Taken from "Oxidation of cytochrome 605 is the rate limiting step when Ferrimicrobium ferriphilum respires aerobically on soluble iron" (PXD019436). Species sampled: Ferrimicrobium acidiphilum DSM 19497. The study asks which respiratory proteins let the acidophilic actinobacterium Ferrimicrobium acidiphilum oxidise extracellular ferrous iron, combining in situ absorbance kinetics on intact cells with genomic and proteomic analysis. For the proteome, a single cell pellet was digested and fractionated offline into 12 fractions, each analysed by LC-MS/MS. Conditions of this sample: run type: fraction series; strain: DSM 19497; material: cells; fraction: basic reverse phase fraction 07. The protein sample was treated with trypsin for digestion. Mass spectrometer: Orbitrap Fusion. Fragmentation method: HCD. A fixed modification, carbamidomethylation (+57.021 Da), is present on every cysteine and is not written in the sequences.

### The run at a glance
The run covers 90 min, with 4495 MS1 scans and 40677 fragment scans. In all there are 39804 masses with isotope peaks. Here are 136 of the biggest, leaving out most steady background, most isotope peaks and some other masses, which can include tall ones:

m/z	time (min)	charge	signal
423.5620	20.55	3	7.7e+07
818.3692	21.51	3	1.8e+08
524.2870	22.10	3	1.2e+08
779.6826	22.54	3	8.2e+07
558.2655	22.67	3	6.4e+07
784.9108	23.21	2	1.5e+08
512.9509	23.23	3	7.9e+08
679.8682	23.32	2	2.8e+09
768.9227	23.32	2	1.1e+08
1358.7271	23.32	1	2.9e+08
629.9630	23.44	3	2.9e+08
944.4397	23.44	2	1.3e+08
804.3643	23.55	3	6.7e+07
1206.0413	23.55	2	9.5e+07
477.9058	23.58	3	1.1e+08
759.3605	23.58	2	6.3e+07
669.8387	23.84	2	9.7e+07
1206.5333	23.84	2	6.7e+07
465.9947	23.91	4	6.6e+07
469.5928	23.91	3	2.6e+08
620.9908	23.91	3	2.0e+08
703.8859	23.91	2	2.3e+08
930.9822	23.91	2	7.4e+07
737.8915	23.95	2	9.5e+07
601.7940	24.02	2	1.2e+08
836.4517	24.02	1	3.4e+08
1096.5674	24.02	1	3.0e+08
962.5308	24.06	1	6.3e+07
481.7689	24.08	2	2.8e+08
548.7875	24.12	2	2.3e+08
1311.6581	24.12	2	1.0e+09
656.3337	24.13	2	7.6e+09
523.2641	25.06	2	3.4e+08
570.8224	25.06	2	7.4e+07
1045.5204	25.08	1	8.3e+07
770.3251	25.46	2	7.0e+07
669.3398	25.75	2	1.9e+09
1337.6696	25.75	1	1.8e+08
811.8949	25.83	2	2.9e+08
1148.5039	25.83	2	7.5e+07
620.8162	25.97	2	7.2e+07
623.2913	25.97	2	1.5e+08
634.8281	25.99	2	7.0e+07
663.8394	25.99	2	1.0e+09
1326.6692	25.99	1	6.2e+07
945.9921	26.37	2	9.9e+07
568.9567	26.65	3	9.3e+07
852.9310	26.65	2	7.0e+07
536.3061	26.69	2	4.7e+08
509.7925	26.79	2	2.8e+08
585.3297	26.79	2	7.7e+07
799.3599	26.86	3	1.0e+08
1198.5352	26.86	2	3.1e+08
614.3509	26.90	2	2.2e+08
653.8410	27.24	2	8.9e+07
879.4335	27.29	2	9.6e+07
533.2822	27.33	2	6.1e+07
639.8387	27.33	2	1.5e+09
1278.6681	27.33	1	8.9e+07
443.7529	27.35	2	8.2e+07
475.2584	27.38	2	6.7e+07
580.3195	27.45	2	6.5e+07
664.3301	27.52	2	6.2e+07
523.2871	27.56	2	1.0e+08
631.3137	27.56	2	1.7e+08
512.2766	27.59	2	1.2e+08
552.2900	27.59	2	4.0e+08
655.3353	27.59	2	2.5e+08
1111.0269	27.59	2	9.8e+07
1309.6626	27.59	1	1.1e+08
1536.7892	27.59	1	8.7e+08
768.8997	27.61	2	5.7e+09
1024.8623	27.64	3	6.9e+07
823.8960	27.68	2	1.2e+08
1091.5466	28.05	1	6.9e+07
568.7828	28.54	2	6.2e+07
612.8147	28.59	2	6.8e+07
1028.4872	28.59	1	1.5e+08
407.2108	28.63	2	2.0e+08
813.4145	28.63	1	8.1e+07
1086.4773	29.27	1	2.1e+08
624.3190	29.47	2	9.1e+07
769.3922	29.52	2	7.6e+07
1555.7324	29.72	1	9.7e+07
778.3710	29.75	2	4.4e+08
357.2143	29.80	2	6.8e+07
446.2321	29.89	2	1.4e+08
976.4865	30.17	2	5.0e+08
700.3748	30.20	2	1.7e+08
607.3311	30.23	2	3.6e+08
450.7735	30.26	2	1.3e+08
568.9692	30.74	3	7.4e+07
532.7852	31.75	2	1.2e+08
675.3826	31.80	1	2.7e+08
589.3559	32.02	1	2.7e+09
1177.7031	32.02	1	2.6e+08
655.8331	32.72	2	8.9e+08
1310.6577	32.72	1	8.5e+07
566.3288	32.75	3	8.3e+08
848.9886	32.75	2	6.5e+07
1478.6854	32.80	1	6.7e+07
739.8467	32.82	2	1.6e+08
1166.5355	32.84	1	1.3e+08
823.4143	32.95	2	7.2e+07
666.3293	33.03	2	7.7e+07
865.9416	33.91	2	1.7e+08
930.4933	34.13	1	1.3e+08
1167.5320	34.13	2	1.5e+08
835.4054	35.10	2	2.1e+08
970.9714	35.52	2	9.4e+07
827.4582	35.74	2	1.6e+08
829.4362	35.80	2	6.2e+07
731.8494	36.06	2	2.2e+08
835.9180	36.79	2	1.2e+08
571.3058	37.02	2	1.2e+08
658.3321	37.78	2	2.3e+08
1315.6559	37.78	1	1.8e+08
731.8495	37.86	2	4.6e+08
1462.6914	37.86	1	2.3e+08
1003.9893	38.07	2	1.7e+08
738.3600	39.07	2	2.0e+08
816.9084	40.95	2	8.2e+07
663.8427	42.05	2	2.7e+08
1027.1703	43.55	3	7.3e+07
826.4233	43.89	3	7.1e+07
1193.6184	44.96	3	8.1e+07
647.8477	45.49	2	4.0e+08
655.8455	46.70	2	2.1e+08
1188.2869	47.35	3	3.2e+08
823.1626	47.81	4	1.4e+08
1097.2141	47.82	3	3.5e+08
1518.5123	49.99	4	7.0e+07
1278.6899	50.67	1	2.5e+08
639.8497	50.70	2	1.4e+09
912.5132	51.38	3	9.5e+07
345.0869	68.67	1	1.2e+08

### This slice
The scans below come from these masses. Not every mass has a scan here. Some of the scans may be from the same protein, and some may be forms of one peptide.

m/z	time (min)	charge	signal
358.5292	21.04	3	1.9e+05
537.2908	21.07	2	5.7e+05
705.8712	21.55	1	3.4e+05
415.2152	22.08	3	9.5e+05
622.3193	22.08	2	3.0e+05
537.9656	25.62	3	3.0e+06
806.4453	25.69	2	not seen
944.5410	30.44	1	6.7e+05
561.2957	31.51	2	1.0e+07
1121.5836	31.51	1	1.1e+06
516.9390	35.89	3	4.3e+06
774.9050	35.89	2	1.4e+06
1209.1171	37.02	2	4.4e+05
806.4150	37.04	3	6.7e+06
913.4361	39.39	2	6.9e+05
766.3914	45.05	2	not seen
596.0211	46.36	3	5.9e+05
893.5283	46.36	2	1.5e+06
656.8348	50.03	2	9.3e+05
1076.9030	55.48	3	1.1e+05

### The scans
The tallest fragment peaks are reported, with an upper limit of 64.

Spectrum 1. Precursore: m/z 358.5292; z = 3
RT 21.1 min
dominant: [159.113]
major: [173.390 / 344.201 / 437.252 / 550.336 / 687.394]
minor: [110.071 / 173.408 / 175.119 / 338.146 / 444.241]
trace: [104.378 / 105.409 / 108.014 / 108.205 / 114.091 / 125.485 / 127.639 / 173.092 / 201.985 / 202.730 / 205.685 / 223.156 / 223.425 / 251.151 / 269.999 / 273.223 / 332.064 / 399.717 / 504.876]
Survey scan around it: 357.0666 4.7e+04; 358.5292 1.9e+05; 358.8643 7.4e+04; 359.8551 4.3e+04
Leading candidate: SVAEHIVYR
Conf.: 0.99
Competing matches: none
Protein: Small ribosomal subunit protein uS7 (rpsG, A0A0D8FWS8)
Fragment annotation: 175.119 = y1 +R, 437.252 = y3 +VY, 550.336 = y4 +I, 687.394 = y5 +H, 344.201 = y5++, 444.241 = y7++ +AE, 399.717 = y6-H2O++, 159.113 = a2, 223.156 = HI-CO internal, 251.151 = HI internal, 338.146 = AEH internal, 110.071 = H immonium

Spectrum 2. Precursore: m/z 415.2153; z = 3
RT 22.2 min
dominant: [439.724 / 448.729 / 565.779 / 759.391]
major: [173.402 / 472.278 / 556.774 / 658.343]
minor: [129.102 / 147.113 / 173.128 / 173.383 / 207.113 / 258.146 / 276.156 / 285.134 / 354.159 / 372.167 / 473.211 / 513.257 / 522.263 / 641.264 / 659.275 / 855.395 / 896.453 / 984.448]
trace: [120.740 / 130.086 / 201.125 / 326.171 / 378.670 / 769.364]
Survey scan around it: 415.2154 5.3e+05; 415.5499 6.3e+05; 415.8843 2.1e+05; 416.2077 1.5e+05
Leading candidate: ISFHTGQ(deam)PVEK
Conf.: 0.95
Competing matches: none
Protein: ATP-dependent Clp protease proteolytic subunit (clpP1, A0A0D8FVW7)
Fragment annotation: 147.113 = y1 +K, 276.156 = y2 +E, 472.278 = y4 +PV, 658.343 = y6 +GQ(deam), 759.391 = y7 +T, 896.453 = y8 +H, 448.729 = y8++, 522.263 = y9++ +F, 565.779 = y10++ +S, 201.125 = b2 +IS, 129.102 = y1-H2O, 130.086 = y1-NH3, 258.146 = y2-H2O, 439.724 = y8-H2O++, 513.257 = y9-H2O++, 556.774 = y10-H2O++, 173.128 = a2, 285.134 = FH internal, 326.171 = Q(deam)PV internal, 354.159 = SFH-H2O internal, 372.167 = SFH internal

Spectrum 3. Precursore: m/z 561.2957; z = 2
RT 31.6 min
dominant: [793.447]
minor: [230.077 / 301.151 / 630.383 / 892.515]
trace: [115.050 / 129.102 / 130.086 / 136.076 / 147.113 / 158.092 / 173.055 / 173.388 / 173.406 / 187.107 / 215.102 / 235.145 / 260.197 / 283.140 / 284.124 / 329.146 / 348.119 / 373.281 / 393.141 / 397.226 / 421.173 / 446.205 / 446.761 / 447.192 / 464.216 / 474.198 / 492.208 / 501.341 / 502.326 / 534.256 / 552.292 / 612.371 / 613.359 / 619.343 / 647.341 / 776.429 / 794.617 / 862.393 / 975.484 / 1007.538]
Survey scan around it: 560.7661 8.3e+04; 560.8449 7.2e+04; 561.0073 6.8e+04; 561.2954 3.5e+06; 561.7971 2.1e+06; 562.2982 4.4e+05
Leading candidate: GGDVYQQ(deam)LLK
Conf.: 0.80
Competing matches: GGDVYQ(deam)QLLK, 0.20
Too few site-determining ions to place the modification firmly.
Protein: ATP-dependent Clp protease proteolytic subunit (clpP1, A0A0D8FVW7)
Fragment annotation (best match): 147.113 = y1 +K, 260.197 = y2 +L, 373.281 = y3 +L, 502.326 = y4 +Q(deam), 630.383 = y5 +Q, 793.447 = y6 +Y, 397.226 = y6++, 892.515 = y7 +V, 446.761 = y7++, 1007.538 = y8 +D, 115.050 = b2 +GG, 230.077 = b3 +D, 329.146 = b4 +V, 492.208 = b5 +Y, 862.393 = b8 +QQ(deam)L, 975.484 = b9 +L, 129.102 = y1-H2O, 130.086 = y1-NH3, 613.359 = y5-NH3, 474.198 = b5-H2O, 301.151 = a4, 464.216 = a5, 552.292 = prec-H2O++, 173.055 = GD internal, 187.107 = DV-CO internal, 215.102 = DV internal, 421.173 = YQQ(deam) internal, 534.256 = YQQ(deam)L internal, 136.076 = Y immonium

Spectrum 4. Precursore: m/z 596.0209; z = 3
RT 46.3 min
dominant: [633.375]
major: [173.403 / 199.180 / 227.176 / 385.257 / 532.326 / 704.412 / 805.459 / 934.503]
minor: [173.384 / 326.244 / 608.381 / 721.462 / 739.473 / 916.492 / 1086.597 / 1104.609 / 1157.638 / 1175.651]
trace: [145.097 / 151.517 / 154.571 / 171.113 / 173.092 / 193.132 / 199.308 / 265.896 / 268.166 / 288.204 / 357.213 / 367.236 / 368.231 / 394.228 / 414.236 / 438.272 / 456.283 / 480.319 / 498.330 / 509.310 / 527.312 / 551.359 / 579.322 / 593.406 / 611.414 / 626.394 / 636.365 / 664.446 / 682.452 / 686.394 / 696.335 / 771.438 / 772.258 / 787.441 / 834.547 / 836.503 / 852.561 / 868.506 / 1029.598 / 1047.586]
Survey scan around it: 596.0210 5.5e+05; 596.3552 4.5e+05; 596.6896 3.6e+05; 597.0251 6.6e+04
Leading candidate: LLVATLAGIETATFPLR
Conf.: 0.99
Competing matches: none
Protein: Phenylalanine--tRNA ligase beta subunit (pheT, A0A0D8FSR6)
Fragment annotation: 288.204 = y2 +LR, 385.257 = y3 +P, 193.132 = y3++, 532.326 = y4 +F, 633.375 = y5 +T, 704.412 = y6 +A, 805.459 = y7 +T, 934.503 = y8 +E, 1047.586 = y9 +I, 1104.609 = y10 +G, 1175.651 = y11 +A, 227.176 = b2 +LL, 326.244 = b3 +V, 498.330 = b5 +AT, 611.414 = b6 +L, 682.452 = b7 +A, 739.473 = b8 +G, 852.561 = b9 +I, 368.231 = y3-NH3, 686.394 = y6-H2O, 787.441 = y7-H2O, 394.228 = y7-H2O++, 916.492 = y8-H2O, 1086.597 = y10-H2O, 1157.638 = y11-H2O, 579.322 = y11-H2O++, 771.438 = y15-H2O++, 480.319 = b5-H2O, 593.406 = b6-H2O, 664.446 = b7-H2O, 721.462 = b8-H2O, 834.547 = b9-H2O, 199.180 = a2, 145.097 = AT-CO internal, 171.113 = VA internal, 173.092 = AT internal, 357.213 = ATLA internal

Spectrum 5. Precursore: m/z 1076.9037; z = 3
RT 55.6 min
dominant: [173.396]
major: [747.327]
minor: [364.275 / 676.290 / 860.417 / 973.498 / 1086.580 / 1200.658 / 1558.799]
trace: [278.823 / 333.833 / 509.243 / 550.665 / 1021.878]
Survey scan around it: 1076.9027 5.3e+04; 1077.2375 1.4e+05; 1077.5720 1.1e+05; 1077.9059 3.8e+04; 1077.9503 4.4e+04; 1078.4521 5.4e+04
Leading candidate: IVFLGSEVNQLTANAICAQLLLLAAEDADR
Conf.: 0.60
Competing matches: none
Protein: ATP-dependent Clp protease proteolytic subunit (clpP1, A0A0D8FVW7), if the peptide is right
Fragment annotation: 676.290 = y6, 747.327 = y7 +A, 860.417 = y8 +L, 973.498 = y9 +L, 1086.580 = y10 +L, 1558.799 = y14, 1200.658 = b11

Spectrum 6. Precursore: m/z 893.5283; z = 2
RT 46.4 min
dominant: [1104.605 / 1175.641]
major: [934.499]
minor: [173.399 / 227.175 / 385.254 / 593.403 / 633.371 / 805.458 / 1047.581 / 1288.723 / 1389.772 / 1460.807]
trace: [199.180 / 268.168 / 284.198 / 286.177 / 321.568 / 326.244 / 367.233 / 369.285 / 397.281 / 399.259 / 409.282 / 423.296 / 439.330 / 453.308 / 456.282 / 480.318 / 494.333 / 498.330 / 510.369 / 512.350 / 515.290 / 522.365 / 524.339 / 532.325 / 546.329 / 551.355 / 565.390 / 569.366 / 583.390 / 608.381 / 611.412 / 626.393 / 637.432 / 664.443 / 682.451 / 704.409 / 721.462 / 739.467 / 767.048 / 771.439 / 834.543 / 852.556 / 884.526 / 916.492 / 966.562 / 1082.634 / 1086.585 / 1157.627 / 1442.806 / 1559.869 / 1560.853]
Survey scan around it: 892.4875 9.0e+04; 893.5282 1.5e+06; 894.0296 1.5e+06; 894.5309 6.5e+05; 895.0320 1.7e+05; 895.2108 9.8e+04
Same neutral mass as scan 4, at another charge and at about the same time. Recurring here: that scan's y4, y5, y6, y7, y8, y9, y10 and y11.
Leading candidate: LLVATLAGIETATFPLR
Conf.: 0.99
Competing matches: none
Protein: Phenylalanine--tRNA ligase beta subunit (pheT, A0A0D8FSR6)
Fragment annotation: 385.254 = y3 +PLR, 532.325 = y4 +F, 633.371 = y5 +T, 704.409 = y6 +A, 805.458 = y7 +T, 934.499 = y8 +E, 1047.581 = y9 +I, 1104.605 = y10 +G, 1175.641 = y11 +A, 1288.723 = y12 +L, 1389.772 = y13 +T, 1460.807 = y14 +A, 1559.869 = y15 +V, 227.175 = b2 +LL, 326.244 = b3 +V, 397.281 = b4 +A, 498.330 = b5 +T, 611.412 = b6 +L, 682.451 = b7 +A, 739.467 = b8 +G, 852.556 = b9 +I, 1082.634 = b11 +ET, 916.492 = y8-H2O, 1086.585 = y10-H2O, 1157.627 = y11-H2O, 1442.806 = y14-H2O, 771.439 = y15-H2O++, 480.318 = b5-H2O, 593.403 = b6-H2O, 664.443 = b7-H2O, 721.462 = b8-H2O, 834.543 = b9-H2O, 199.180 = a2, 369.285 = a4, 884.526 = prec-H2O++, 268.168 = ATL-H2O internal, 284.198 = LVA internal, 286.177 = ATL internal

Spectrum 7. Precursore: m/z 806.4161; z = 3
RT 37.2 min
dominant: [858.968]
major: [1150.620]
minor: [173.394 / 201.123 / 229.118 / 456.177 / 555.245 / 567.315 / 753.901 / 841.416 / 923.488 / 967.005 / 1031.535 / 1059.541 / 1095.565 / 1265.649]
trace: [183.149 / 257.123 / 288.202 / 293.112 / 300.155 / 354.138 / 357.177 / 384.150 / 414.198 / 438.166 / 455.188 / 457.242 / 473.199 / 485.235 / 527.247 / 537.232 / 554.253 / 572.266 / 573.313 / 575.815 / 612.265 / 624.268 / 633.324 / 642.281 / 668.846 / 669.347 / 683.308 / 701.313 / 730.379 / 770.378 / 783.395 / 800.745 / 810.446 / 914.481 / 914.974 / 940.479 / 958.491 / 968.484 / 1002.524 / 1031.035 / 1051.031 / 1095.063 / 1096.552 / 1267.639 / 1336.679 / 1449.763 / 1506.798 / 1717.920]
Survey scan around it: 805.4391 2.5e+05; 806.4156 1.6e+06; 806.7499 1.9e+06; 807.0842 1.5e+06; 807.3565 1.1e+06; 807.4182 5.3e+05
Leading candidate: DLAGGASEPIGLADPLVAHESELR
Conf.: 0.99
Competing matches: none
Protein: Phenylalanine--tRNA ligase beta subunit (pheT, A0A0D8FSR6)
Fragment annotation: 288.202 = y2 +LR, 633.324 = y5 +ESE, 770.378 = y6 +H, 841.416 = y7 +A, 940.479 = y8 +V, 1150.620 = y10 +PL, 575.815 = y10++, 1265.649 = y11 +D, 1336.679 = y12 +A, 668.846 = y12++, 1449.763 = y13 +L, 1506.798 = y14 +G, 753.901 = y14++, 810.446 = y15++ +I, 858.968 = y16++ +P, 923.488 = y17++ +E, 967.005 = y18++ +S, 1002.524 = y19++ +A, 1031.035 = y20++ +G, 1059.541 = y21++ +G, 1095.063 = y22++ +A, 730.379 = y22+++, 229.118 = b2 +DL, 300.155 = b3 +A, 357.177 = b4 +G, 414.198 = b5 +G, 485.235 = b6 +A, 572.266 = b7 +S, 701.313 = b8 +E, 914.481 = y17-H2O++, 914.974 = y17-NH3++, 958.491 = y18-NH3++, 1051.031 = y21-NH3++, 554.253 = b7-H2O, 683.308 = b8-H2O, 201.123 = a2, 457.242 = a6, 800.745 = prec-NH3+++, 257.123 = AGGA internal, 354.138 = HES internal, 567.315 = PIGLAD internal, 669.347 = y12++ isotope, 1031.535 = y20++ isotope, 1095.565 = y22++ isotope

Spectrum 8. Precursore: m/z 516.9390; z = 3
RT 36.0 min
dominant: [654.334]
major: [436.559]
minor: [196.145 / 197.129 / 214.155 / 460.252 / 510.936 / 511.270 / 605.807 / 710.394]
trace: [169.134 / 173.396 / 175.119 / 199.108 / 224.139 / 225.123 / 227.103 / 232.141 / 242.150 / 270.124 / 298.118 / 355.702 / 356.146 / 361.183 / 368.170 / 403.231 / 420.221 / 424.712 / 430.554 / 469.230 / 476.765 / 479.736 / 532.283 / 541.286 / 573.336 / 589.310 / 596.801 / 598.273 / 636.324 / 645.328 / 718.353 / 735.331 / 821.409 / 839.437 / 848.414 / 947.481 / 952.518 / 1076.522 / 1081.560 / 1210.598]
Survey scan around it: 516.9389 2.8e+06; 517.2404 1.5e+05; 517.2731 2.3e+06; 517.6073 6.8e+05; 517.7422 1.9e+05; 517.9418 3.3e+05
Leading candidate: QIPEELEHLVEGR
Conf.: 0.99
Competing matches: none
Protein: Phenylalanine--tRNA ligase beta subunit (pheT, A0A0D8FSR6)
Fragment annotation: 175.119 = y1 +R, 232.141 = y2 +G, 361.183 = y3 +E, 460.252 = y4 +V, 573.336 = y5 +L, 710.394 = y6 +H, 355.702 = y6++, 839.437 = y7 +E, 420.221 = y7++, 952.518 = y8 +L, 476.765 = y8++, 1081.560 = y9 +E, 541.286 = y9++, 1210.598 = y10 +E, 605.807 = y10++, 654.334 = y11++ +P, 436.559 = y11+++, 242.150 = b2 +QI, 532.283 = y9-H2O++, 596.801 = y10-H2O++, 645.328 = y11-H2O++, 224.139 = b2-H2O, 225.123 = b2-NH3, 821.409 = b7-H2O, 479.736 = b8-H2O++, 214.155 = a2, 510.936 = prec-H2O+++, 199.108 = PE-CO internal, 227.103 = PE internal, 356.146 = PEE internal, 469.230 = IPEE internal, 598.273 = PEELE internal, 735.331 = PEELEH internal, 511.270 = prec-H2O+++ isotope

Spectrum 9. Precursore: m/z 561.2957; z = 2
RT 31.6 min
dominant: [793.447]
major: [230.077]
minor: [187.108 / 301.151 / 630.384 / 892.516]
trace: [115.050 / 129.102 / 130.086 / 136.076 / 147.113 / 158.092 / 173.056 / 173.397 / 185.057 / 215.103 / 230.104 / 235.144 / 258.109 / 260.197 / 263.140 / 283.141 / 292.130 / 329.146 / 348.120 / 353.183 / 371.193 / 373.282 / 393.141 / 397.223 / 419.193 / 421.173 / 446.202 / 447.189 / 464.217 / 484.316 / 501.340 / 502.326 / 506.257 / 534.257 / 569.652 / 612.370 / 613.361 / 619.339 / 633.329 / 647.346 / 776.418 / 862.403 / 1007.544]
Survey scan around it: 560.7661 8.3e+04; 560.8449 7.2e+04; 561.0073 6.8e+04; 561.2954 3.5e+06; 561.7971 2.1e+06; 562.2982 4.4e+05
Leading candidate: GGDVYQQ(deam)LLK
Conf.: 0.85
Competing matches: GGDVYQ(deam)QLLK, 0.10
Too few site-determining ions to place the modification firmly.
Protein: ATP-dependent Clp protease proteolytic subunit (clpP1, A0A0D8FVW7)
Fragment annotation (best match): 147.113 = y1 +K, 260.197 = y2 +L, 373.282 = y3 +L, 502.326 = y4 +Q(deam), 630.384 = y5 +Q, 793.447 = y6 +Y, 397.223 = y6++, 892.516 = y7 +V, 1007.544 = y8 +D, 115.050 = b2 +GG, 230.077 = b3 +D, 329.146 = b4 +V, 862.403 = b8, 129.102 = y1-H2O, 130.086 = y1-NH3, 484.316 = y4-H2O, 613.361 = y5-NH3, 776.418 = y6-NH3, 301.151 = a4, 173.056 = GD internal, 187.108 = DV-CO internal, 215.103 = DV internal, 235.144 = VY-CO internal, 258.109 = QQ(deam) internal, 263.140 = VY internal, 292.130 = YQ internal, 371.193 = QQ(deam)L internal, 421.173 = YQQ(deam) internal, 534.257 = YQQ(deam)L internal, 136.076 = Y immonium

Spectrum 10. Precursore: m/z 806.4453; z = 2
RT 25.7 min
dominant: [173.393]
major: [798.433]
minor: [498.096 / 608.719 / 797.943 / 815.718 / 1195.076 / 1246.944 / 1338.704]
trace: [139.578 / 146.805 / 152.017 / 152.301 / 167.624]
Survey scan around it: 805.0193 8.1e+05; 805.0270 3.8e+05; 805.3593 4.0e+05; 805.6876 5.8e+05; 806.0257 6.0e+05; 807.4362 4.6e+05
Leading candidate: RIDTIQSNPAIEVR
Conf.: 0.60
Competing matches: none
Protein: Phenylalanine--tRNA ligase beta subunit (pheT, A0A0D8FSR6), if the peptide is right
Fragment annotation: 798.433 = y7, 1338.704 = b12, 797.943 = prec-NH3++

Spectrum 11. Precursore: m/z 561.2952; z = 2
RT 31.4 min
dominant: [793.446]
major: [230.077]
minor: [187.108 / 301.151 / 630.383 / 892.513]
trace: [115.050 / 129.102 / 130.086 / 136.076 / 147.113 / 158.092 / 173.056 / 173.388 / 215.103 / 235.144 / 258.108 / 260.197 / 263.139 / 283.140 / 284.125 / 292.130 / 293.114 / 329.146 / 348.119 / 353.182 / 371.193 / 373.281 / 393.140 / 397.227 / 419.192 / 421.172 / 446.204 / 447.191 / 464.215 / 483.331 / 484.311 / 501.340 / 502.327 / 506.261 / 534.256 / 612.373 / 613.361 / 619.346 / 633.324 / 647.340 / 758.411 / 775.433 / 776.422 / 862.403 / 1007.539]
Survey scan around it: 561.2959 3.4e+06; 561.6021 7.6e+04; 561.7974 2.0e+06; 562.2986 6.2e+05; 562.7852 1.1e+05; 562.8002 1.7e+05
The same precursor as scan 9 and at about the same time. A modification may sit on another residue here, which would move the fragments between the two sites. The peaks in common include that scan's y1, y2, y3, y5, y6, y6++, y7 and y8.
Leading candidate: GGDVYQ(deam)QLLK
Conf.: 0.85
Competing matches: GGDVYQQ(deam)LLK, 0.15
Too few site-determining ions to place the modification firmly.
Protein: ATP-dependent Clp protease proteolytic subunit (clpP1, A0A0D8FVW7)
Fragment annotation (best match): 147.113 = y1 +K, 260.197 = y2 +L, 373.281 = y3 +L, 501.340 = y4 +Q, 630.383 = y5 +Q(deam), 793.446 = y6 +Y, 397.227 = y6++, 892.513 = y7 +V, 1007.539 = y8 +D, 115.050 = b2 +GG, 230.077 = b3 +D, 329.146 = b4 +V, 862.403 = b8, 129.102 = y1-H2O, 130.086 = y1-NH3, 483.331 = y4-H2O, 484.311 = y4-NH3, 613.361 = y5-NH3, 776.422 = y6-NH3, 301.151 = a4, 173.056 = GD internal, 187.108 = DV-CO internal, 215.103 = DV internal, 235.144 = VY-CO internal, 258.108 = Q(deam)Q internal, 263.139 = VY internal, 293.114 = YQ(deam) internal, 371.193 = Q(deam)QL internal, 421.172 = YQ(deam)Q internal, 534.256 = YQ(deam)QL internal, 136.076 = Y immonium

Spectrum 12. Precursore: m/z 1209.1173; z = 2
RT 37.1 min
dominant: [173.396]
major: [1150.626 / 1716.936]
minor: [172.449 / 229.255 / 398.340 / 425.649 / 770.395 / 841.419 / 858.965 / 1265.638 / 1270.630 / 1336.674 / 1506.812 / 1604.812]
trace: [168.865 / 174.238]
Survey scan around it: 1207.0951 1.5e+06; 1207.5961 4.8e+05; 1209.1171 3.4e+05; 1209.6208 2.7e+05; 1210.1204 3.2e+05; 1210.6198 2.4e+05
The same neutral mass as scan 7, at another charge and at about the same time. Recurring here: scan 7's y7, y10, y11, y12, y14 and y16++.
Leading candidate: DLAGGASEPIGLADPLVAHESELR
Conf.: 0.90
Competing matches: none
Protein: Phenylalanine--tRNA ligase beta subunit (pheT, A0A0D8FSR6)
Fragment annotation: 841.419 = y7, 1150.626 = y10 +PLV, 1265.638 = y11 +D, 1336.674 = y12 +A, 1506.812 = y14 +GL, 1716.936 = y16 +PI, 858.965 = y16++

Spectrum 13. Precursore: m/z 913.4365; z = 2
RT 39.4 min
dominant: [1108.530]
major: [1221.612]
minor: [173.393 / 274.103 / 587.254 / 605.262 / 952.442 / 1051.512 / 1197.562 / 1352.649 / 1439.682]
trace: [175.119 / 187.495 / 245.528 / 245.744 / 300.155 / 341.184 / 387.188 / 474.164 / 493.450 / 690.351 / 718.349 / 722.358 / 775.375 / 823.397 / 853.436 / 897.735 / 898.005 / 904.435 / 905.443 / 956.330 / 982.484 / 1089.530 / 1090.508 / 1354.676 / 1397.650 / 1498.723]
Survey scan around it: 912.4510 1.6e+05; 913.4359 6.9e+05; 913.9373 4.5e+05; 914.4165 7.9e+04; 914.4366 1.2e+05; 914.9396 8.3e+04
Leading candidate: SGELSMIGVETEEAFAR
Conf.: 0.99
Competing matches: none
Protein: Glucitol operon repressor (srlR, A0A0D8FQ15)
Fragment annotation: 175.119 = y1 +R, 722.358 = y6, 823.397 = y7 +T, 952.442 = y8 +E, 1051.512 = y9 +V, 1108.530 = y10 +G, 1221.612 = y11 +I, 1352.649 = y12 +M, 1439.682 = y13 +S, 274.103 = b3 +SGE, 387.188 = b4 +L, 605.262 = b6 +SM, 718.349 = b7 +I, 775.375 = b8 +G, 1090.508 = y10-H2O, 587.254 = b6-H2O, 690.351 = a7, 904.435 = prec-H2O++, 300.155 = GEL internal

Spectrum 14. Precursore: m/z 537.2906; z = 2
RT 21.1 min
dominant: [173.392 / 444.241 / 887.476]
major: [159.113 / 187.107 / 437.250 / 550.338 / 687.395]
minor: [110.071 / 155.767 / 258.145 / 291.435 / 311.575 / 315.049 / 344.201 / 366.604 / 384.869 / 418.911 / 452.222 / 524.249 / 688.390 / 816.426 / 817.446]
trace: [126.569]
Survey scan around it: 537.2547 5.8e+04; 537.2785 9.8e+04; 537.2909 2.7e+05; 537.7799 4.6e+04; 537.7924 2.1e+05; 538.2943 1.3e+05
Same neutral mass as scan 1, in a different charge state and at about the same time. The peaks in common include that scan's y3, y4, y5, y5++ and y7++.
Leading candidate: SVAEHIVYR
Conf.: 0.99
Competing matches: none
Protein: Small ribosomal subunit protein uS7 (rpsG, A0A0D8FWS8)
Fragment annotation: 437.250 = y3 +VYR, 550.338 = y4 +I, 687.395 = y5 +H, 344.201 = y5++, 887.476 = y7 +AE, 444.241 = y7++, 187.107 = b2 +SV, 258.145 = b3 +A, 524.249 = b5 +EH, 159.113 = a2, 110.071 = H immonium

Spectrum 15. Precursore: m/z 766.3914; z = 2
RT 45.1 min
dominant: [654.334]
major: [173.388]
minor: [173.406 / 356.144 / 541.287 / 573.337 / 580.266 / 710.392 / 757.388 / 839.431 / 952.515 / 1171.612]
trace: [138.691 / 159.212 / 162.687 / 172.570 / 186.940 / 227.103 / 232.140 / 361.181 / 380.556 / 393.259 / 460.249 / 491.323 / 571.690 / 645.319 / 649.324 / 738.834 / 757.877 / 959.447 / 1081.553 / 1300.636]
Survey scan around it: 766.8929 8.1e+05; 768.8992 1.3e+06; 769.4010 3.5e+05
Against scan 8, the neutral mass is about 17.03 Da lighter. Shared peaks include scan 8's y4, y5, y6, y7, y8, y9, y9++ and y11++.
Leading candidate: (pyro)-QIPEELEHLVEGR
Conf.: 0.99
Competing matches: none
Protein: Phenylalanine--tRNA ligase beta subunit (pheT, A0A0D8FSR6)
Fragment annotation: 232.140 = y2 +GR, 361.181 = y3 +E, 460.249 = y4 +V, 573.337 = y5 +L, 710.392 = y6 +H, 839.431 = y7 +E, 952.515 = y8 +L, 1081.553 = y9 +E, 541.287 = y9++, 654.334 = y11++ +PE, 580.266 = b5, 959.447 = b8 +LEH, 1171.612 = b10 +LV, 1300.636 = b11 +E, 645.319 = y11-H2O++, 757.388 = prec-H2O++, 757.877 = prec-NH3++, 227.103 = PE internal, 356.144 = PEE internal

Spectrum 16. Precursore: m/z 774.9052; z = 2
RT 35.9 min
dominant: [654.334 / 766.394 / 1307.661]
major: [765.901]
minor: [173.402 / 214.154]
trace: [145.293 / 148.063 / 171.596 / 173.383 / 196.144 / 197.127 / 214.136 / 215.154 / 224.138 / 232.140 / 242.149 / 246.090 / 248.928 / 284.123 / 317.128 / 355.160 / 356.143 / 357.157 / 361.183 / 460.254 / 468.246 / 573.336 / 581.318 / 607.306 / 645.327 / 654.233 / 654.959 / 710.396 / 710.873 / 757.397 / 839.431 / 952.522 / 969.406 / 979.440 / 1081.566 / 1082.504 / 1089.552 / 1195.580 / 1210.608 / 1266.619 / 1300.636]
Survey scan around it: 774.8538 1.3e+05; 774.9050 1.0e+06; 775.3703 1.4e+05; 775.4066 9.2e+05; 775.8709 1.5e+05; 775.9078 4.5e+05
The same neutral mass as scan 8, in a different charge state and at about the same time. Shared peaks include scan 8's y3, y4, y5, y6, y8, y9, y10 and y11++.
Leading candidate: QIPEELEHLVEGR
Conf.: 0.99
Competing matches: none
Protein: Phenylalanine--tRNA ligase beta subunit (pheT, A0A0D8FSR6)
Fragment annotation: 232.140 = y2 +GR, 361.183 = y3 +E, 460.254 = y4 +V, 573.336 = y5 +L, 710.396 = y6 +H, 952.522 = y8 +LE, 1081.566 = y9 +E, 1210.608 = y10 +E, 1307.661 = y11 +P, 654.334 = y11++, 710.873 = y12++ +I, 242.149 = b2 +QI, 468.246 = b4 +PE, 1089.552 = b9, 645.327 = y11-H2O++, 224.138 = b2-H2O, 1300.636 = b11-NH3, 214.154 = a2, 765.901 = prec-H2O++, 766.394 = prec-NH3++, 356.143 = PEE internal

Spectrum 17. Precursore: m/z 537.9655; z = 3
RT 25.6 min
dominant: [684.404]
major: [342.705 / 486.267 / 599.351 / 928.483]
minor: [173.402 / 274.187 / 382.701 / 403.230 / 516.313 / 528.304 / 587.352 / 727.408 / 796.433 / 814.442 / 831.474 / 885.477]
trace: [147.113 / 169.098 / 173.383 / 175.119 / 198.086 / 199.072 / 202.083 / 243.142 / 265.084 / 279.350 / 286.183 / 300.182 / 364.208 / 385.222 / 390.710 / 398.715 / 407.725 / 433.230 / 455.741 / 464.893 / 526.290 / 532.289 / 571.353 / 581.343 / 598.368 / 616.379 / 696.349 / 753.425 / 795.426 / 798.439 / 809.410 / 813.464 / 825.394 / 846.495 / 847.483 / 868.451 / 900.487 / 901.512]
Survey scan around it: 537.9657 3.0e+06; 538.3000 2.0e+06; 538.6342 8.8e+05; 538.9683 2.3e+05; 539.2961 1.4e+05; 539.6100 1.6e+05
Leading candidate: RIDTIQSNPAIEVR
Conf.: 0.99
Competing matches: none
Protein: Phenylalanine--tRNA ligase beta subunit (pheT, A0A0D8FSR6)
Fragment annotation: 175.119 = y1 +R, 274.187 = y2 +V, 403.230 = y3 +E, 516.313 = y4 +I, 587.352 = y5 +A, 684.404 = y6 +P, 342.705 = y6++, 798.439 = y7 +N, 885.477 = y8 +S, 385.222 = b3 +RID, 486.267 = b4 +T, 599.351 = b5 +I, 300.182 = b5++, 727.408 = b6 +Q, 364.208 = b6++, 814.442 = b7 +S, 407.725 = b7++, 928.483 = b8 +N, 868.451 = y8-NH3, 581.343 = b5-H2O, 796.433 = b7-H2O, 398.715 = b7-H2O++, 455.741 = b8-H2O++, 571.353 = a5, 900.487 = a8, 532.289 = prec-NH3+++, 169.098 = PA internal, 202.083 = SN internal

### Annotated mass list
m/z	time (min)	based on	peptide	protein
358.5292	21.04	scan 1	SVAEHIVYR	rpsG
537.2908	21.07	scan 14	SVAEHIVYR	rpsG
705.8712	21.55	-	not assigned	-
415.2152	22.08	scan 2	ISFHTGQ(deam)PVEK	clpP1
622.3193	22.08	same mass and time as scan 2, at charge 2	ISFHTGQ(deam)PVEK	clpP1
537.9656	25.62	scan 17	RIDTIQSNPAIEVR	pheT
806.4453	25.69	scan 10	RIDTIQSNPAIEVR (uncertain)	pheT, if the peptide is right
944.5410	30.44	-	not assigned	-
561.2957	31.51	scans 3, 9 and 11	GGDVYQQ(deam)LLK (site uncertain)	clpP1
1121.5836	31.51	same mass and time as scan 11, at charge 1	GGDVYQ(deam)QLLK (site uncertain)	clpP1
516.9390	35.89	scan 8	QIPEELEHLVEGR	pheT
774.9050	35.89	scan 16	QIPEELEHLVEGR	pheT
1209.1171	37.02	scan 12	DLAGGASEPIGLADPLVAHESELR	pheT
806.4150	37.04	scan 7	DLAGGASEPIGLADPLVAHESELR	pheT
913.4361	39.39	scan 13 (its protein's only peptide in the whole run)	SGELSMIGVETEEAFAR	srlR (rests on one peptide)
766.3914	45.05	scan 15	(pyro)-QIPEELEHLVEGR	pheT
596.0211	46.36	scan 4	LLVATLAGIETATFPLR	pheT
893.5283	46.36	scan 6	LLVATLAGIETATFPLR	pheT
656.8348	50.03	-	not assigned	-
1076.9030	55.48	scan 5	IVFLGSEVNQLTANAICAQLLLLAAEDADR (uncertain)	clpP1, if the peptide is right

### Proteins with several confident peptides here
- Scans 2, 3, 9 and 11: 2 peptides of ATP-dependent Clp protease proteolytic subunit (clpP1, A0A0D8FVW7). These scans cover residues 34-43 and 171-181 of its 221 residues. Scan 5 may belong here too.
- Scans 4, 6, 7, 8, 12, 15, 16 and 17: 4 peptides of Phenylalanine--tRNA ligase beta subunit (pheT, A0A0D8FSR6). These scans cover residues 229-245, 405-418, 535-558 and 677-689 of its 807 residues. Scan 10 may belong here too.